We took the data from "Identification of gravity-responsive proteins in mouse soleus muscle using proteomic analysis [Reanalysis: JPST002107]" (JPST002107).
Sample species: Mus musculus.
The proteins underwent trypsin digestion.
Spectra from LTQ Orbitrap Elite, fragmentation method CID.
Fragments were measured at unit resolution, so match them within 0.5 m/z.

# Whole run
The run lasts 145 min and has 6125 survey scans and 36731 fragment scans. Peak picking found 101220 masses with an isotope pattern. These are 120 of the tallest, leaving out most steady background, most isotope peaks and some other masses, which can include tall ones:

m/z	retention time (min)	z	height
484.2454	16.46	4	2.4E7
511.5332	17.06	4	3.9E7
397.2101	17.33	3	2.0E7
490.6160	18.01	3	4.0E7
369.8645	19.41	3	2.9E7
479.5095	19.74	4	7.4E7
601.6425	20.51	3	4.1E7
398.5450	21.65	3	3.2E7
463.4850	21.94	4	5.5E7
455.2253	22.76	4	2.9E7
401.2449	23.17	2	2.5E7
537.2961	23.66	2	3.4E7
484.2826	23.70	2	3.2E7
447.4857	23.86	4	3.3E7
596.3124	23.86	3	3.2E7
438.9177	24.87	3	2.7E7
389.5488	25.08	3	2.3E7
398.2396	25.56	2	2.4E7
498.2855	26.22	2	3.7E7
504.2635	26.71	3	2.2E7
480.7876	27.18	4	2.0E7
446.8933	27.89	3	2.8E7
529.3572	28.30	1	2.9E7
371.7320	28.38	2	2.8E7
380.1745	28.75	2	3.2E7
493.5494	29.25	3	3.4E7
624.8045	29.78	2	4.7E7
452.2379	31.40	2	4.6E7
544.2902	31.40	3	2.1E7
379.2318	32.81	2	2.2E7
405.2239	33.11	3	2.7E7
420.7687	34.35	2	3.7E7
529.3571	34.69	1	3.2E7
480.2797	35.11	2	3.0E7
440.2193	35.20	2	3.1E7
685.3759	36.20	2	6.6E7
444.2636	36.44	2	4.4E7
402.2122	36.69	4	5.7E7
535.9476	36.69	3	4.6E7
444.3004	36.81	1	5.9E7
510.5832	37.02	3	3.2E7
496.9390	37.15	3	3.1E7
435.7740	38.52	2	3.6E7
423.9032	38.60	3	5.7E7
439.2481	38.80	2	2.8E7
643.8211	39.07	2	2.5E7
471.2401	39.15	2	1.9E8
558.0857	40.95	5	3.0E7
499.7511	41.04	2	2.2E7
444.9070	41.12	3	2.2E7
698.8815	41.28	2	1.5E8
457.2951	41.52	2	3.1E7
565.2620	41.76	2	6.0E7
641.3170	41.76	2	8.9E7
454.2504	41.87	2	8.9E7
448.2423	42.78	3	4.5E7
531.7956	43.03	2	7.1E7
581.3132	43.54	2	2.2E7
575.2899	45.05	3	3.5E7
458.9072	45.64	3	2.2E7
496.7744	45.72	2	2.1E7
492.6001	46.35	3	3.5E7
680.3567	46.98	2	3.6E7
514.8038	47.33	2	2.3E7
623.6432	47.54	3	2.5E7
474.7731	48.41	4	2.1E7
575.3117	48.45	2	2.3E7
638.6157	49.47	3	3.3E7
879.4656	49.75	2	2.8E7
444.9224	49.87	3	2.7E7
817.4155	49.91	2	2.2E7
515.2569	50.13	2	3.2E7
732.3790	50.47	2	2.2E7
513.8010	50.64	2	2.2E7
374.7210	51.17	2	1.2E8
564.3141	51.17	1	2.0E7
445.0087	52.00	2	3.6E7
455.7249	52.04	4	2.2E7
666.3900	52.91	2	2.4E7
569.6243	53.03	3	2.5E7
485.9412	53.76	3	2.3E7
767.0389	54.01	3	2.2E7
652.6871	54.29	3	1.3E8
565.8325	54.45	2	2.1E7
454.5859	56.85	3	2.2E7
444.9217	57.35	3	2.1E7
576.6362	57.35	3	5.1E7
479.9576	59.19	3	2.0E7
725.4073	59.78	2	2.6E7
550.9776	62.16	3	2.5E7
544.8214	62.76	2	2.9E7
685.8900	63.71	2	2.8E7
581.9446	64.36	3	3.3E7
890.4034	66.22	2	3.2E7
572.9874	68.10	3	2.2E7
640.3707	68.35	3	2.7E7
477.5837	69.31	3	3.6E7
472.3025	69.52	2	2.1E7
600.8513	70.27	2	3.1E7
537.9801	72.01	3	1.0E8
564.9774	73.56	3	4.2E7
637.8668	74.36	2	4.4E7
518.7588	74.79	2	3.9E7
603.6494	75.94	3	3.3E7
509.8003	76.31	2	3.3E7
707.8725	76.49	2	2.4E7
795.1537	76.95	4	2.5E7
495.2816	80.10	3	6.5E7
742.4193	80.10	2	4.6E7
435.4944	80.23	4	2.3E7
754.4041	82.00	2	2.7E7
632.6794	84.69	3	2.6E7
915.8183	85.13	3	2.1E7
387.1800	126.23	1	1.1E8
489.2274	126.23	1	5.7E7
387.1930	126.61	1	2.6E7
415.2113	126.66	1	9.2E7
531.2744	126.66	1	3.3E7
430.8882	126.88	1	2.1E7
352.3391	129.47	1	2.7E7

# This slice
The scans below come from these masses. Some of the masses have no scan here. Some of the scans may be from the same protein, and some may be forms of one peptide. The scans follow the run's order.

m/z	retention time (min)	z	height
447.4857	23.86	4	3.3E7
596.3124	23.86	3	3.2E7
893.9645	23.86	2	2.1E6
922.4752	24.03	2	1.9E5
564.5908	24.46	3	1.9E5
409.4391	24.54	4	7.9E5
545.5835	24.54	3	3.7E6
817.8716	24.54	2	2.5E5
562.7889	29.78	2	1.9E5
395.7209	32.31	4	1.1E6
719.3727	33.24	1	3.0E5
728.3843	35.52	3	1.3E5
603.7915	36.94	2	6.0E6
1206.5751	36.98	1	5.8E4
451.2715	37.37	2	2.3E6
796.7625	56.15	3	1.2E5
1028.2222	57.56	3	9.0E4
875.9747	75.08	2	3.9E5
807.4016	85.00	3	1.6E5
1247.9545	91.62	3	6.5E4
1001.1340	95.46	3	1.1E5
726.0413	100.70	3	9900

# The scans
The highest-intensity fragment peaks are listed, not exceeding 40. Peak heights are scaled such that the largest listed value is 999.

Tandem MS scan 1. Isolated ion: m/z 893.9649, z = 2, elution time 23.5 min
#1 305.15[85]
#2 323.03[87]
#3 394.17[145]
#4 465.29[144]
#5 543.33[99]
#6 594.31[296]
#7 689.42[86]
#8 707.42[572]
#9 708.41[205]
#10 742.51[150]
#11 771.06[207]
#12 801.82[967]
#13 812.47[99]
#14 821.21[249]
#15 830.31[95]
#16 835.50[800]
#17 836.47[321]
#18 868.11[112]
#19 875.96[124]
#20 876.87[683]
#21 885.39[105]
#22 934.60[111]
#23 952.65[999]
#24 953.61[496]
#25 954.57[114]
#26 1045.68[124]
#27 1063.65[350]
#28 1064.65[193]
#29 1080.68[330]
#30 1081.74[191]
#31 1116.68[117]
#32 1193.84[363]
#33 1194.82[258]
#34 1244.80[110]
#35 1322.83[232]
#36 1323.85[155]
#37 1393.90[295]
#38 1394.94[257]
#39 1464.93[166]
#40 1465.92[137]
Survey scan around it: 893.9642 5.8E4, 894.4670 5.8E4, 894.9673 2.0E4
Match: GQHAAEIQPLAQSHATK
Certainty: secure
Source protein: Myoglobin (Mb, P04247)
Fragment assignments: 543.33 [y5+], 742.51 [y7+], 952.65 [y9+], 1080.68 [y10+], 1193.84 [y11+], 1322.83 [y12+], 1393.90 [y13+], 1464.93 [y14+], 801.82 [y15++], 394.17 [b4+], 465.29 [b5+], 594.31 [b6+], 707.42 [b7+], 835.50 [b8+], 1045.68 [b10+], 1116.68 [b11+], 1244.80 [b12+], 821.21 [b16++], 934.60 [y9-H2O+], 1063.65 [y10-NH3+], 305.15 [b3-H2O+], 689.42 [b7-H2O+], 885.39 [p-H2O++], 708.41 [b7+ 13C], 836.47 [b8+ 13C], 953.61 [y9+ 13C], 1064.65 [y10-NH3+ 13C], 1081.74 [y10+ 13C], 1194.82 [y11+ 13C], 1323.85 [y12+ 13C], 1394.94 [y13+ 13C], 1465.92 [y14+ 13C]

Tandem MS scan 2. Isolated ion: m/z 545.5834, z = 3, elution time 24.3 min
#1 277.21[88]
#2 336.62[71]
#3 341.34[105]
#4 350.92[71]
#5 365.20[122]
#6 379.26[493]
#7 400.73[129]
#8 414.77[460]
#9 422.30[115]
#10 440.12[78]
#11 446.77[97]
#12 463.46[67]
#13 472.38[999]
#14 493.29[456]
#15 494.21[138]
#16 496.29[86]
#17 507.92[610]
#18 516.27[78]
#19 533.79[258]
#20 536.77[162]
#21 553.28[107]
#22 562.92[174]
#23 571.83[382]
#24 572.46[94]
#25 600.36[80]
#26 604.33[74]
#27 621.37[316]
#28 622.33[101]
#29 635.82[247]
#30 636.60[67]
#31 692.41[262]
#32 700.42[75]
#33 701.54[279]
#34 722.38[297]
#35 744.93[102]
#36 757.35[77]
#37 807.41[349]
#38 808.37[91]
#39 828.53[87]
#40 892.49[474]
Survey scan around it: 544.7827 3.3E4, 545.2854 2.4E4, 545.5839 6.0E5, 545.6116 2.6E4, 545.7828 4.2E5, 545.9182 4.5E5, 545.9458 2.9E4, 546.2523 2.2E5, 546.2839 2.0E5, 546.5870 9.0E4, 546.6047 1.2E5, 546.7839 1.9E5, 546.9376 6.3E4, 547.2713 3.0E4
Match: RHSGDFGADAQGAMSK
Certainty: secure
Source protein: Myoglobin (Mb, P04247)
Fragment assignments: 365.20 [y3+], 493.29 [y5+], 621.37 [y6+], 692.41 [y7+], 807.41 [y8+], 553.28 [b5+], 700.42 [b6+], 350.92 [b6++], 757.35 [b7+], 379.26 [b7++], 828.53 [b8+], 414.77 [b8++], 472.38 [b9++], 507.92 [b10++], 571.83 [b11++], 600.36 [b12++], 400.73 [b12+++], 635.82 [b13++], 701.54 [b14++], 744.93 [b15++], 604.33 [y6-NH3+], 463.46 [b9-H2O++], 562.92 [b11-H2O++], 277.21 [b2-NH3+ or b5++], 494.21 [y5+ 13C], 622.33 [y6+ 13C], 808.37 [y8+ 13C]

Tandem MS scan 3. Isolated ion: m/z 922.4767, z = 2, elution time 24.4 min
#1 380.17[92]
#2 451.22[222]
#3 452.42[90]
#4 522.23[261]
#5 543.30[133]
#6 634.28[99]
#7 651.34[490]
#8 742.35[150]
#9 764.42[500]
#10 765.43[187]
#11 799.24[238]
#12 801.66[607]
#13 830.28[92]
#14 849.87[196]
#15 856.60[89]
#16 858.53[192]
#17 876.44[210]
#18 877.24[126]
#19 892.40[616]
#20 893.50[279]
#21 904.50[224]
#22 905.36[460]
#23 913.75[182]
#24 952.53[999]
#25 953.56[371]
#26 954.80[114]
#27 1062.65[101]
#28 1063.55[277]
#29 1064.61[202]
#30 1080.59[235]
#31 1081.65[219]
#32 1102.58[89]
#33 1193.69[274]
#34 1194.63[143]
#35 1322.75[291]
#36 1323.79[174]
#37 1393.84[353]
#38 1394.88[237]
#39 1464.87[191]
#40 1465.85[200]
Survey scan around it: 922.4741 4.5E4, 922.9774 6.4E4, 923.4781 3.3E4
Match: [Carbamidomethyl]-GQHAAEIQPLAQSHATK
Certainty: uncertain
Other possibilities: GQH[Carbamidomethyl]AAEIQPLAQSHATK - outside chance
Same sequence; the site is what is uncertain.
Source protein: Myoglobin (Mb, P04247), if the peptide is right
Fragment assignments (top candidate): 543.30 [y5+], 742.35 [y7+], 952.53 [y9+], 1080.59 [y10+], 1193.69 [y11+], 1322.75 [y12+], 1393.84 [y13+], 1464.87 [y14+], 801.66 [y15++], 380.17 [b3+], 451.22 [b4+], 522.23 [b5+], 651.34 [b6+], 764.42 [b7+], 892.40 [b8+], 1102.58 [b10+], 1062.65 [y10-H2O+], 1063.55 [y10-NH3+], 856.60 [y16-H2O++], 634.28 [b6-NH3+], 913.75 [p-H2O++], 765.43 [b7+ 13C], 893.50 [b8+ 13C], 953.56 [y9+ 13C], 1064.61 [y10-NH3+ 13C], 1194.63 [y11+ 13C], 1323.79 [y12+ 13C], 1394.88 [y13+ 13C], 1465.85 [y14+ 13C]

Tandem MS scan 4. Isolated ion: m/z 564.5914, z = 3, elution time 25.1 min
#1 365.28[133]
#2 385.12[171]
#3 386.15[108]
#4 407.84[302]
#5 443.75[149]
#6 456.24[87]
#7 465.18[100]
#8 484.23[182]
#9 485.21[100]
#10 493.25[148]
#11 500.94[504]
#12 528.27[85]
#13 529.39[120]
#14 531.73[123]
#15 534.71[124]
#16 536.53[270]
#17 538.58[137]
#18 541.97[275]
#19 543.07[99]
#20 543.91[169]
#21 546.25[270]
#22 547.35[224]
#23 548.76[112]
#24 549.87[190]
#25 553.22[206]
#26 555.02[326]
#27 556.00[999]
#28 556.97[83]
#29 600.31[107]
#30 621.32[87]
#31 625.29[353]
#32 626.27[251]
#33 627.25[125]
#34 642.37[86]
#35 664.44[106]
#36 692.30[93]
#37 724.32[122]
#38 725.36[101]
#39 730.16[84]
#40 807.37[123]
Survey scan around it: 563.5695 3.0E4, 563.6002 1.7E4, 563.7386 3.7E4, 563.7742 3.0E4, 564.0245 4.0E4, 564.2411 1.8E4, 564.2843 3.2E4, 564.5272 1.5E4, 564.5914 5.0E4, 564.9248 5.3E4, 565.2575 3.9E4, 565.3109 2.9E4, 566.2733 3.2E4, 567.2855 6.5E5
Match: [Carbamidomethyl]-RHSGDFGADAQGAMSK
Certainty: outside chance
Other possibilities: RH[Carbamidomethyl]SGDFGADAQGAMSK - outside chance; RHSGD[Carbamidomethyl]FGADAQGAMSK - outside chance
Same sequence; the site is what is uncertain.
Source protein: Myoglobin (Mb, P04247), if the peptide is right
Fragment assignments (top candidate): 365.28 [y3+], 493.25 [y5+], 621.32 [y6+], 692.30 [y7+], 807.37 [y8+], 541.97 [y11++], 407.84 [b7++], 500.94 [b9++], 536.53 [b10++], 600.31 [b11++], 664.44 [b13++], 730.16 [b14++]

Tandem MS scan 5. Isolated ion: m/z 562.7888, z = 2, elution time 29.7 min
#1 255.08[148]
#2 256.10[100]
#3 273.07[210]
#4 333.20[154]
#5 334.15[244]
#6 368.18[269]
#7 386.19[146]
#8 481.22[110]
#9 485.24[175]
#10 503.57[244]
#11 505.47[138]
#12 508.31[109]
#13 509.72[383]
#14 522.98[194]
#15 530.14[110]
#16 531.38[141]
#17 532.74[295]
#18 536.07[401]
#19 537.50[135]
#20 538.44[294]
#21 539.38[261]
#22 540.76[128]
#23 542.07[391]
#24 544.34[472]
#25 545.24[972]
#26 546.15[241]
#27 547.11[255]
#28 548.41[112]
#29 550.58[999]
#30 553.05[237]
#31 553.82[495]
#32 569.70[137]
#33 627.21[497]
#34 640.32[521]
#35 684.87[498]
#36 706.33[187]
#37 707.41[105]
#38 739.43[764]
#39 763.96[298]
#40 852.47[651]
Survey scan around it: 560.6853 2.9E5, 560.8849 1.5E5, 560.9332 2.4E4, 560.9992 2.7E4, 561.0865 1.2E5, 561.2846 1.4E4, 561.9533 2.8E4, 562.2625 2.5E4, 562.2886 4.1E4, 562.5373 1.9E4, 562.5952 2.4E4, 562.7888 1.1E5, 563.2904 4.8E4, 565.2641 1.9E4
Match: unknown

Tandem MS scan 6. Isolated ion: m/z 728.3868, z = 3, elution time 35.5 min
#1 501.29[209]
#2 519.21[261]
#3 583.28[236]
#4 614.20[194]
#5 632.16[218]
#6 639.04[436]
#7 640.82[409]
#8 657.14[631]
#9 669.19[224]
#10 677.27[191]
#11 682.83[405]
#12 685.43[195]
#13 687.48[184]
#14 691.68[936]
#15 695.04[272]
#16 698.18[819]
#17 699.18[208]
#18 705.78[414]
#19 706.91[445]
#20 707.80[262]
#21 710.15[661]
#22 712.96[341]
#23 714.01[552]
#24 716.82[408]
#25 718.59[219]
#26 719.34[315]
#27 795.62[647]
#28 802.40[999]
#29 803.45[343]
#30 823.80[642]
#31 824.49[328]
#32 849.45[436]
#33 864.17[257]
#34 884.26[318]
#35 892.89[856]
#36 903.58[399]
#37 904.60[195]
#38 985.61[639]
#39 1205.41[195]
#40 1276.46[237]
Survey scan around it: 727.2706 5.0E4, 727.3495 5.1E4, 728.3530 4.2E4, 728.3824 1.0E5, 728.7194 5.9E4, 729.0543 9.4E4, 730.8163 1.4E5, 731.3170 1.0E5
Match: TLGKHPVSC[Carbamidomethyl]K[Carbamidomethyl]DTPGFIVNR
Certainty: uncertain
Other possibilities: [Carbamidomethyl]-TLGKHPVSC[Carbamidomethyl]KDTPGFIVNR - outside chance; TLGK[Carbamidomethyl]HPVSC[Carbamidomethyl]KDTPGFIVNR - outside chance; TLGKH[Carbamidomethyl]PVSC[Carbamidomethyl]KDTPGFIVNR - outside chance
Same sequence; the site is what is uncertain.
Source protein: Hydroxyacyl-coenzyme A dehydrogenase, mitochondrial (Hadh, Q61425), if the peptide is right
Fragment assignments (top candidate): 501.29 [y4+], 802.40 [y7+], 903.58 [y8+], 823.80 [y14++], 892.89 [y15++], 657.14 [y17+++], 695.04 [y18+++], 583.28 [b10++], 640.82 [b11++], 691.68 [b12++], 687.48 [y6-H2O+], 519.21 [b5-H2O+], 632.16 [b11-H2O++ or y16-H2O+++], 803.45 [y7+ 13C], 904.60 [y8+ 13C]

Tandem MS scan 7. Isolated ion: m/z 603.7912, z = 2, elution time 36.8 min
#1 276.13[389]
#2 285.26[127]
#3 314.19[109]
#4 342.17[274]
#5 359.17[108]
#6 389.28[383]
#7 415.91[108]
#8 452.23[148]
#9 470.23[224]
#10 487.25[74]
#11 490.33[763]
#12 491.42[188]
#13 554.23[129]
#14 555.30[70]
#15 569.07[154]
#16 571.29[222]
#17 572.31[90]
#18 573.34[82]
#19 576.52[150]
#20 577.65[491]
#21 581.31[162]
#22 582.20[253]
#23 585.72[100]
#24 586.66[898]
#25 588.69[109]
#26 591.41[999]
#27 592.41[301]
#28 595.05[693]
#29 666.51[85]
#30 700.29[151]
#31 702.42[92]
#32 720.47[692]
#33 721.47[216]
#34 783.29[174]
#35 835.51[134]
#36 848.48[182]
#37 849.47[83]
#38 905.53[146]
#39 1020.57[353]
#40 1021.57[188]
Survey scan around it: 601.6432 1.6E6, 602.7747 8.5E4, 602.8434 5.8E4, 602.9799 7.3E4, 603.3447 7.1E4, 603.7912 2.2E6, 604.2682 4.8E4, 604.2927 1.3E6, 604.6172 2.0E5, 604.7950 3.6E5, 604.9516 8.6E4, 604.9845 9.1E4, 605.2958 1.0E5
Match: WN[Deamidated]GQETTLTR
Certainty: secure
Source protein: Fatty acid-binding protein, heart (Fabp3, P11404)
Fragment assignments: 276.13 [y2+], 389.28 [y3+], 490.33 [y4+], 591.41 [y5+], 720.47 [y6+], 848.48 [y7+], 905.53 [y8+], 1020.57 [y9+], 359.17 [b3+], 487.25 [b4+], 702.42 [y6-H2O+], 415.91 [y7-H2O++], 285.26 [b2-NH3+], 342.17 [b3-NH3+], 470.23 [b4-NH3+], 700.29 [b6-NH3+], 595.05 [p-H2O++], 491.42 [y4+ 13C], 592.41 [y5+ 13C], 721.47 [y6+ 13C], 849.47 [y7+ 13C], 1021.57 [y9+ 13C]

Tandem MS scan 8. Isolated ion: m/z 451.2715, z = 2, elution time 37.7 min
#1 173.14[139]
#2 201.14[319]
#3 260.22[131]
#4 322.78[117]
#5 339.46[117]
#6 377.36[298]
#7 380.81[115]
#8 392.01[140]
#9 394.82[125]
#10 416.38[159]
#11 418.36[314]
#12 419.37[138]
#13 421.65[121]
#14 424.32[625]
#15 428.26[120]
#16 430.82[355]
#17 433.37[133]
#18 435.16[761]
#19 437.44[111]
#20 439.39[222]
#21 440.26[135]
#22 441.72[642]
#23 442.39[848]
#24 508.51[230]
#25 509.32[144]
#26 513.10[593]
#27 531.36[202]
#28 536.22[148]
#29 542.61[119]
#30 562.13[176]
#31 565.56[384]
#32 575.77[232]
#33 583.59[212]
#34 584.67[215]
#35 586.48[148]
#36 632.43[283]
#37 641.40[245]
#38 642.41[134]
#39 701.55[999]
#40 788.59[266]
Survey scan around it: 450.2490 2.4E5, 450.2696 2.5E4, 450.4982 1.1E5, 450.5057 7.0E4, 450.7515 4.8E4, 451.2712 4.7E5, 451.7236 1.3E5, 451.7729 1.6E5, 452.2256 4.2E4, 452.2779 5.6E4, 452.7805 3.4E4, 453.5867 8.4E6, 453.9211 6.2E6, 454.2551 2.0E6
Match: LSDGVAVLK
Certainty: uncertain
Source protein: 60 kDa heat shock protein, mitochondrial (Hspd1, P63038), if the peptide is right
Fragment assignments: 260.22 [y2+], 586.48 [y6+], 701.55 [y7+], 788.59 [y8+], 394.82 [y8++], 201.14 [b2+], 173.14 [a2+], 442.39 [p-H2O++]

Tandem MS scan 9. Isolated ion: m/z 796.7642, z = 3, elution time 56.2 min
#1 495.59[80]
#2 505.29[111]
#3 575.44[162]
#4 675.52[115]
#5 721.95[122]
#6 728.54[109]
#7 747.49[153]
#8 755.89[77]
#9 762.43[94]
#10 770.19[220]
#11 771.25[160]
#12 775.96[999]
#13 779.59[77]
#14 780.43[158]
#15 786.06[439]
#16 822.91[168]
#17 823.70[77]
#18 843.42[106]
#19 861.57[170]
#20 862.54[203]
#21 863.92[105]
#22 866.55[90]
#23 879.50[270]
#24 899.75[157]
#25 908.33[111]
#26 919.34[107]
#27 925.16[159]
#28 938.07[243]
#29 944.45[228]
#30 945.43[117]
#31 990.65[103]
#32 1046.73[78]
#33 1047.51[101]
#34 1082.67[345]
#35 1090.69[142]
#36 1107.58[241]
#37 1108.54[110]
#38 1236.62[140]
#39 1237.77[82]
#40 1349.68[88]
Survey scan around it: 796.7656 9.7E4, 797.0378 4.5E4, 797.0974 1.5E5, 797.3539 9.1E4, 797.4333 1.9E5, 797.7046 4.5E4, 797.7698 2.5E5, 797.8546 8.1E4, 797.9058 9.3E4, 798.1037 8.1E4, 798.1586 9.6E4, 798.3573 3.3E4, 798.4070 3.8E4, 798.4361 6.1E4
Match: Q[Ammonia-loss]VASM[Oxidation]TKPTTIIEKNGDTITIK
Certainty: outside chance
Source protein: Fatty acid-binding protein, heart (Fabp3, P11404), if the peptide is right
Fragment assignments: 575.44 [y5+], 747.49 [y7+], 861.57 [y8+], 495.59 [y9++], 822.91 [y15++], 843.42 [y8-H2O+]

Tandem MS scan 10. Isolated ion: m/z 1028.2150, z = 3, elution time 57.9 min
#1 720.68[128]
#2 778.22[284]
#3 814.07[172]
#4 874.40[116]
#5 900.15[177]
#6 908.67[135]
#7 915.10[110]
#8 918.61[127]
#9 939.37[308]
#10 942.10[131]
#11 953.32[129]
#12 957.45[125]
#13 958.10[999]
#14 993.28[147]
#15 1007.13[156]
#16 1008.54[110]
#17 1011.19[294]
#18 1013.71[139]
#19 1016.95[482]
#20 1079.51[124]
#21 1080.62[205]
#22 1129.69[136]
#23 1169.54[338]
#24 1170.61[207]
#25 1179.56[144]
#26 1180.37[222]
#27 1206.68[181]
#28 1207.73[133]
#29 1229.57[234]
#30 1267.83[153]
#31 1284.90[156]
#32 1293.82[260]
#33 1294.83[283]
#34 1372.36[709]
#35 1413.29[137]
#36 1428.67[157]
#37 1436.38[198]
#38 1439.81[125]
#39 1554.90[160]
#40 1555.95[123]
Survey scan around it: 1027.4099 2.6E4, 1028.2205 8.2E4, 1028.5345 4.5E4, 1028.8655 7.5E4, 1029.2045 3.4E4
Match: QVASMTKPTTIIEKN[Deamidated]GDTITIKTQSTFK
Certainty: outside chance
Source protein: Fatty acid-binding protein, heart (Fabp3, P11404), if the peptide is right
Fragment assignments: 1267.83 [y11+], 1439.81 [y13+], 720.68 [y13++], 1554.90 [y14+], 778.22 [y14++], 1169.54 [y21++], 1428.67 [y26++], 908.67 [b17++], 1555.95 [y14+ 13C]

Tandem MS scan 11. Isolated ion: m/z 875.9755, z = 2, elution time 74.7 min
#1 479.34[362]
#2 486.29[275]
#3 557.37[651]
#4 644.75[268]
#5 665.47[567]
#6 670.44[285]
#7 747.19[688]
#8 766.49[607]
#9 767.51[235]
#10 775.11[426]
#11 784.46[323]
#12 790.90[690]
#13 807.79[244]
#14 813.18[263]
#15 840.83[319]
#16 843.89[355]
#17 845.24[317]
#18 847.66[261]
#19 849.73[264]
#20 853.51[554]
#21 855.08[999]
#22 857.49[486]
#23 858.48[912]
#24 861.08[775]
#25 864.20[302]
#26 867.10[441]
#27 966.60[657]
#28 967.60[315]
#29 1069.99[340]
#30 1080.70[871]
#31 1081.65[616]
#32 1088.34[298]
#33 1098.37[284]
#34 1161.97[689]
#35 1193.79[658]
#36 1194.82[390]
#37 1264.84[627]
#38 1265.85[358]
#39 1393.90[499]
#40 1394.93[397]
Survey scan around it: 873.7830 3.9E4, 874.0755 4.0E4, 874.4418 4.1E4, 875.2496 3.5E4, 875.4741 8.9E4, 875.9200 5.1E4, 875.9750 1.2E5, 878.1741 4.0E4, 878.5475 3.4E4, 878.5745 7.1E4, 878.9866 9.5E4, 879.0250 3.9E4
Match: EHHFNTSLANLVVLR selected as M+1
Certainty: outside chance
Source protein: Tubulin delta chain (Tubd1, Q9R1K7), if the peptide is right
Fragment assignments: 486.29 [y4+], 784.46 [y7+], 665.47 [b5+], 766.49 [b6+], 853.51 [b7+], 966.60 [b8+], 1264.84 [b11+], 767.51 [b6+ 13C], 967.60 [b8+ 13C], 1265.85 [b11+ 13C]

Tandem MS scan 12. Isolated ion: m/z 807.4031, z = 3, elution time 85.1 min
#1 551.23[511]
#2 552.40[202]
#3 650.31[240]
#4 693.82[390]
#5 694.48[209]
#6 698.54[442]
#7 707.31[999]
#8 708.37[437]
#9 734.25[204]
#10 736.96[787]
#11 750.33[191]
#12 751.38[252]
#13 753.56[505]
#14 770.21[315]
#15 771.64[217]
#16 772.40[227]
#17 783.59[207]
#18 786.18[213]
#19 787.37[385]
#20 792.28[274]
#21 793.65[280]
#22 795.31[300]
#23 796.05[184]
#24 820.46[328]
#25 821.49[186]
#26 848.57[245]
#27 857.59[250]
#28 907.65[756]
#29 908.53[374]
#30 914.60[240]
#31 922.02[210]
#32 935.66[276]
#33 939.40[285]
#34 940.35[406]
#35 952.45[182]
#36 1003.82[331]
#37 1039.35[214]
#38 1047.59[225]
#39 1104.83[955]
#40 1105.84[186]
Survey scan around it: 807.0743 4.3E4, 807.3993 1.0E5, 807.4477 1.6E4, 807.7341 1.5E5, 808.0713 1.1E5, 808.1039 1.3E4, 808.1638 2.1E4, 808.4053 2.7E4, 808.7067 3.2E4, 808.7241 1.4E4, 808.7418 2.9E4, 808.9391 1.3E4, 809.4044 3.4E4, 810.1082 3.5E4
Match: LVDSKNFDDYMK[Carbamidomethyl]SLGVGFATR
Certainty: uncertain
Other possibilities: LVDSKNFDDYM[Carbamidomethyl]KSLGVGFATR - outside chance
Same sequence; the site is what is uncertain.
Source protein: Fatty acid-binding protein, heart (Fabp3, P11404), if the peptide is right
Fragment assignments (top candidate): 551.23 [y5+], 650.31 [y6+], 707.31 [y7+], 820.46 [y8+], 907.65 [y9+], 693.82 [y12++], 751.38 [y13++], 939.40 [y16++], 1003.82 [y17++], 698.54 [y18+++], 1104.83 [y19++], 736.96 [y19+++], 857.59 [b14++], 935.66 [b16++], 787.37 [b7-NH3+], 848.57 [b14-H2O++], 552.40 [y5+ 13C], 708.37 [y7+ 13C], 821.49 [y8+ 13C], 908.53 [y9+ 13C]

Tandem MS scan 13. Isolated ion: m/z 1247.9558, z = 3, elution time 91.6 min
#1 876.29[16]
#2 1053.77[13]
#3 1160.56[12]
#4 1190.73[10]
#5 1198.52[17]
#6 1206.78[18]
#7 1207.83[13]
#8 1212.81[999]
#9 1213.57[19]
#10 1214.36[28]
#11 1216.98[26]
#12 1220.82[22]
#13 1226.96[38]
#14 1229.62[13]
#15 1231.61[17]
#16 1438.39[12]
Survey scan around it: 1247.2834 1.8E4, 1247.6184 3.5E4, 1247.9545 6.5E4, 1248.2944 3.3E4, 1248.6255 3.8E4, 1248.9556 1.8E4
Match: not identified

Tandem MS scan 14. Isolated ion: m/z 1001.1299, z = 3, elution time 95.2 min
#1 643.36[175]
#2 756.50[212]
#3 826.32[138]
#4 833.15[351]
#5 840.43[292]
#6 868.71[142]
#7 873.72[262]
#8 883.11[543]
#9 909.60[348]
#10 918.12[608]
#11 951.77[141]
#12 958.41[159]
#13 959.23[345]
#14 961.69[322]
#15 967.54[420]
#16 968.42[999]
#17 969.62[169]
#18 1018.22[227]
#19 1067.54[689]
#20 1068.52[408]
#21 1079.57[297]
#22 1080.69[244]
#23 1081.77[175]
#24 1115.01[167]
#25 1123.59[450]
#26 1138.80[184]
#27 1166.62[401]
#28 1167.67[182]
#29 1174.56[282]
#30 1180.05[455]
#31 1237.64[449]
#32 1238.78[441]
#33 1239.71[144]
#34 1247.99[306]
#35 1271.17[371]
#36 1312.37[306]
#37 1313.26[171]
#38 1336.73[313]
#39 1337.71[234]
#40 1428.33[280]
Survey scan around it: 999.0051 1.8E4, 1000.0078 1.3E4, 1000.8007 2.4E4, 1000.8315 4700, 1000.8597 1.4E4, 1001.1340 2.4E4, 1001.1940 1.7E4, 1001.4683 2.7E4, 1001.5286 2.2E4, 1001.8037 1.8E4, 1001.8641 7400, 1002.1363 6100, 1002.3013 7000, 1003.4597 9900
Match: TGNPSHIGSIDPN[Deamidated]C[Carbamidomethyl]DVVAVVQDAFEC[Carbamidomethyl]AK
Certainty: uncertain
Other possibilities: TGN[Deamidated]PSHIGSIDPNC[Carbamidomethyl]DVVAVVQDAFEC[Carbamidomethyl]AK - outside chance
Same sequence; the site is what is uncertain.
Source protein: [Pyruvate dehydrogenase (acetyl-transferring)] kinase isozyme 4, mitochondrial (Pdk4, O70571), if the peptide is right
Fragment assignments (top candidate): 840.43 [y7+], 968.42 [y8+], 1067.54 [y9+], 1166.62 [y10+], 1237.64 [y11+], 1336.73 [y12+], 1079.57 [b11+], 883.11 [b17++], 1174.56 [b23++], 1247.99 [b24++], 1428.33 [b27++], 909.60 [b18-H2O++], 969.62 [y8+ 13C], 1068.52 [y9+ 13C], 1080.69 [b11+ 13C], 1167.67 [y10+ 13C], 1238.78 [y11+ 13C], 1337.71 [y12+ 13C]

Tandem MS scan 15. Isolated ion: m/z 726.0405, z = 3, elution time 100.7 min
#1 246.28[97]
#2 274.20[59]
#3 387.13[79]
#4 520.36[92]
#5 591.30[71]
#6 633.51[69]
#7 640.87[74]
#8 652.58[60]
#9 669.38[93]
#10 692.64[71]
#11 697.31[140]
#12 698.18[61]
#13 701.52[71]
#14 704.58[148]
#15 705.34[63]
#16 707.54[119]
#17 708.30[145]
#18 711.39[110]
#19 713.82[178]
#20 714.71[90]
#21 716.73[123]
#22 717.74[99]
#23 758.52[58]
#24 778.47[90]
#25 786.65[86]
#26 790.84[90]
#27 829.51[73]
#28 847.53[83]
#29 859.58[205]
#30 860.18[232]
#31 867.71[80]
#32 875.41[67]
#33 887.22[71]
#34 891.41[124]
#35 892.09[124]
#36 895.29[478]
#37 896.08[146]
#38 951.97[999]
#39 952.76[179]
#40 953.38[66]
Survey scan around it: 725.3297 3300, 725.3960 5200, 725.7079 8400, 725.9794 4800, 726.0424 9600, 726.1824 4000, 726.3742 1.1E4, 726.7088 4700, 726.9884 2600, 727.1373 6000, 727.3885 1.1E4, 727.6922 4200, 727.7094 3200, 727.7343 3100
Match: C[Carbamidomethyl]LLAYFLDKSSDELPYLK selected as M+1
Certainty: probable
Source protein: 6-phosphofructo-2-kinase/fructose-2,6-bisphosphatase 1 (Pfkfb1, P70266)
Fragment assignments: 520.36 [y4+], 633.51 [y5+], 704.58 [y12++], 859.58 [y14++], 895.29 [y15++], 951.97 [y16++], 274.20 [b2+], 387.13 [b3+], 707.54 [b12++], 640.87 [b11-H2O++]

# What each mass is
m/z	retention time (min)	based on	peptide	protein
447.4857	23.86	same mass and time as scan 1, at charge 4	GQHAAEIQPLAQSHATK	Mb
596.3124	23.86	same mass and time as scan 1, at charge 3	GQHAAEIQPLAQSHATK	Mb
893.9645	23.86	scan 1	GQHAAEIQPLAQSHATK	Mb
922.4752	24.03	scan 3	[Carbamidomethyl]-GQHAAEIQPLAQSHATK (only a guess)	Mb, if the peptide is right
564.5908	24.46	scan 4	[Carbamidomethyl]-RHSGDFGADAQGAMSK (only a guess)	Mb, if the peptide is right
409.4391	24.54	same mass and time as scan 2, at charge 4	RHSGDFGADAQGAMSK	Mb
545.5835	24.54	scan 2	RHSGDFGADAQGAMSK	Mb
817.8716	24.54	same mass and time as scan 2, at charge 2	RHSGDFGADAQGAMSK	Mb
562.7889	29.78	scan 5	unknown	-
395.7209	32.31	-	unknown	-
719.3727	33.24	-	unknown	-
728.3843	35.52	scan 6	TLGKHPVSC[Carbamidomethyl]K[Carbamidomethyl]DTPGFIVNR (only a guess)	Hadh, if the peptide is right
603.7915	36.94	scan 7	WN[Deamidated]GQETTLTR	Fabp3
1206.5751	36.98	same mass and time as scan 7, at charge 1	WN[Deamidated]GQETTLTR	Fabp3
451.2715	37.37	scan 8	LSDGVAVLK (uncertain)	Hspd1, if the peptide is right
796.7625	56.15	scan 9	Q[Ammonia-loss]VASM[Oxidation]TKPTTIIEKNGDTITIK (only a guess)	Fabp3, if the peptide is right
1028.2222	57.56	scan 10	QVASMTKPTTIIEKN[Deamidated]GDTITIKTQSTFK (only a guess)	Fabp3, if the peptide is right
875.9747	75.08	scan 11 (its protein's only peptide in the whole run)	EHHFNTSLANLVVLR selected as M+1 (only a guess)	Tubd1, if the peptide is right (rests on one peptide)
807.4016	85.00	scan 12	LVDSKNFDDYMK[Carbamidomethyl]SLGVGFATR (only a guess)	Fabp3, if the peptide is right
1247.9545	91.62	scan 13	unknown	-
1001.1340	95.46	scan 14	TGNPSHIGSIDPN[Deamidated]C[Carbamidomethyl]DVVAVVQDAFEC[Carbamidomethyl]AK (uncertain)	Pdk4, if the peptide is right
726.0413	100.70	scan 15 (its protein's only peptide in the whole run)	C[Carbamidomethyl]LLAYFLDKSSDELPYLK selected as M+1	Pfkfb1 (rests on one peptide)

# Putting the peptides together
- Scans 1 and 2: 2 peptides of Myoglobin (Mb, P04247). These scans cover residues 81-97 and 119-134 of its 154 residues. Scans 3 and 4 may belong here too.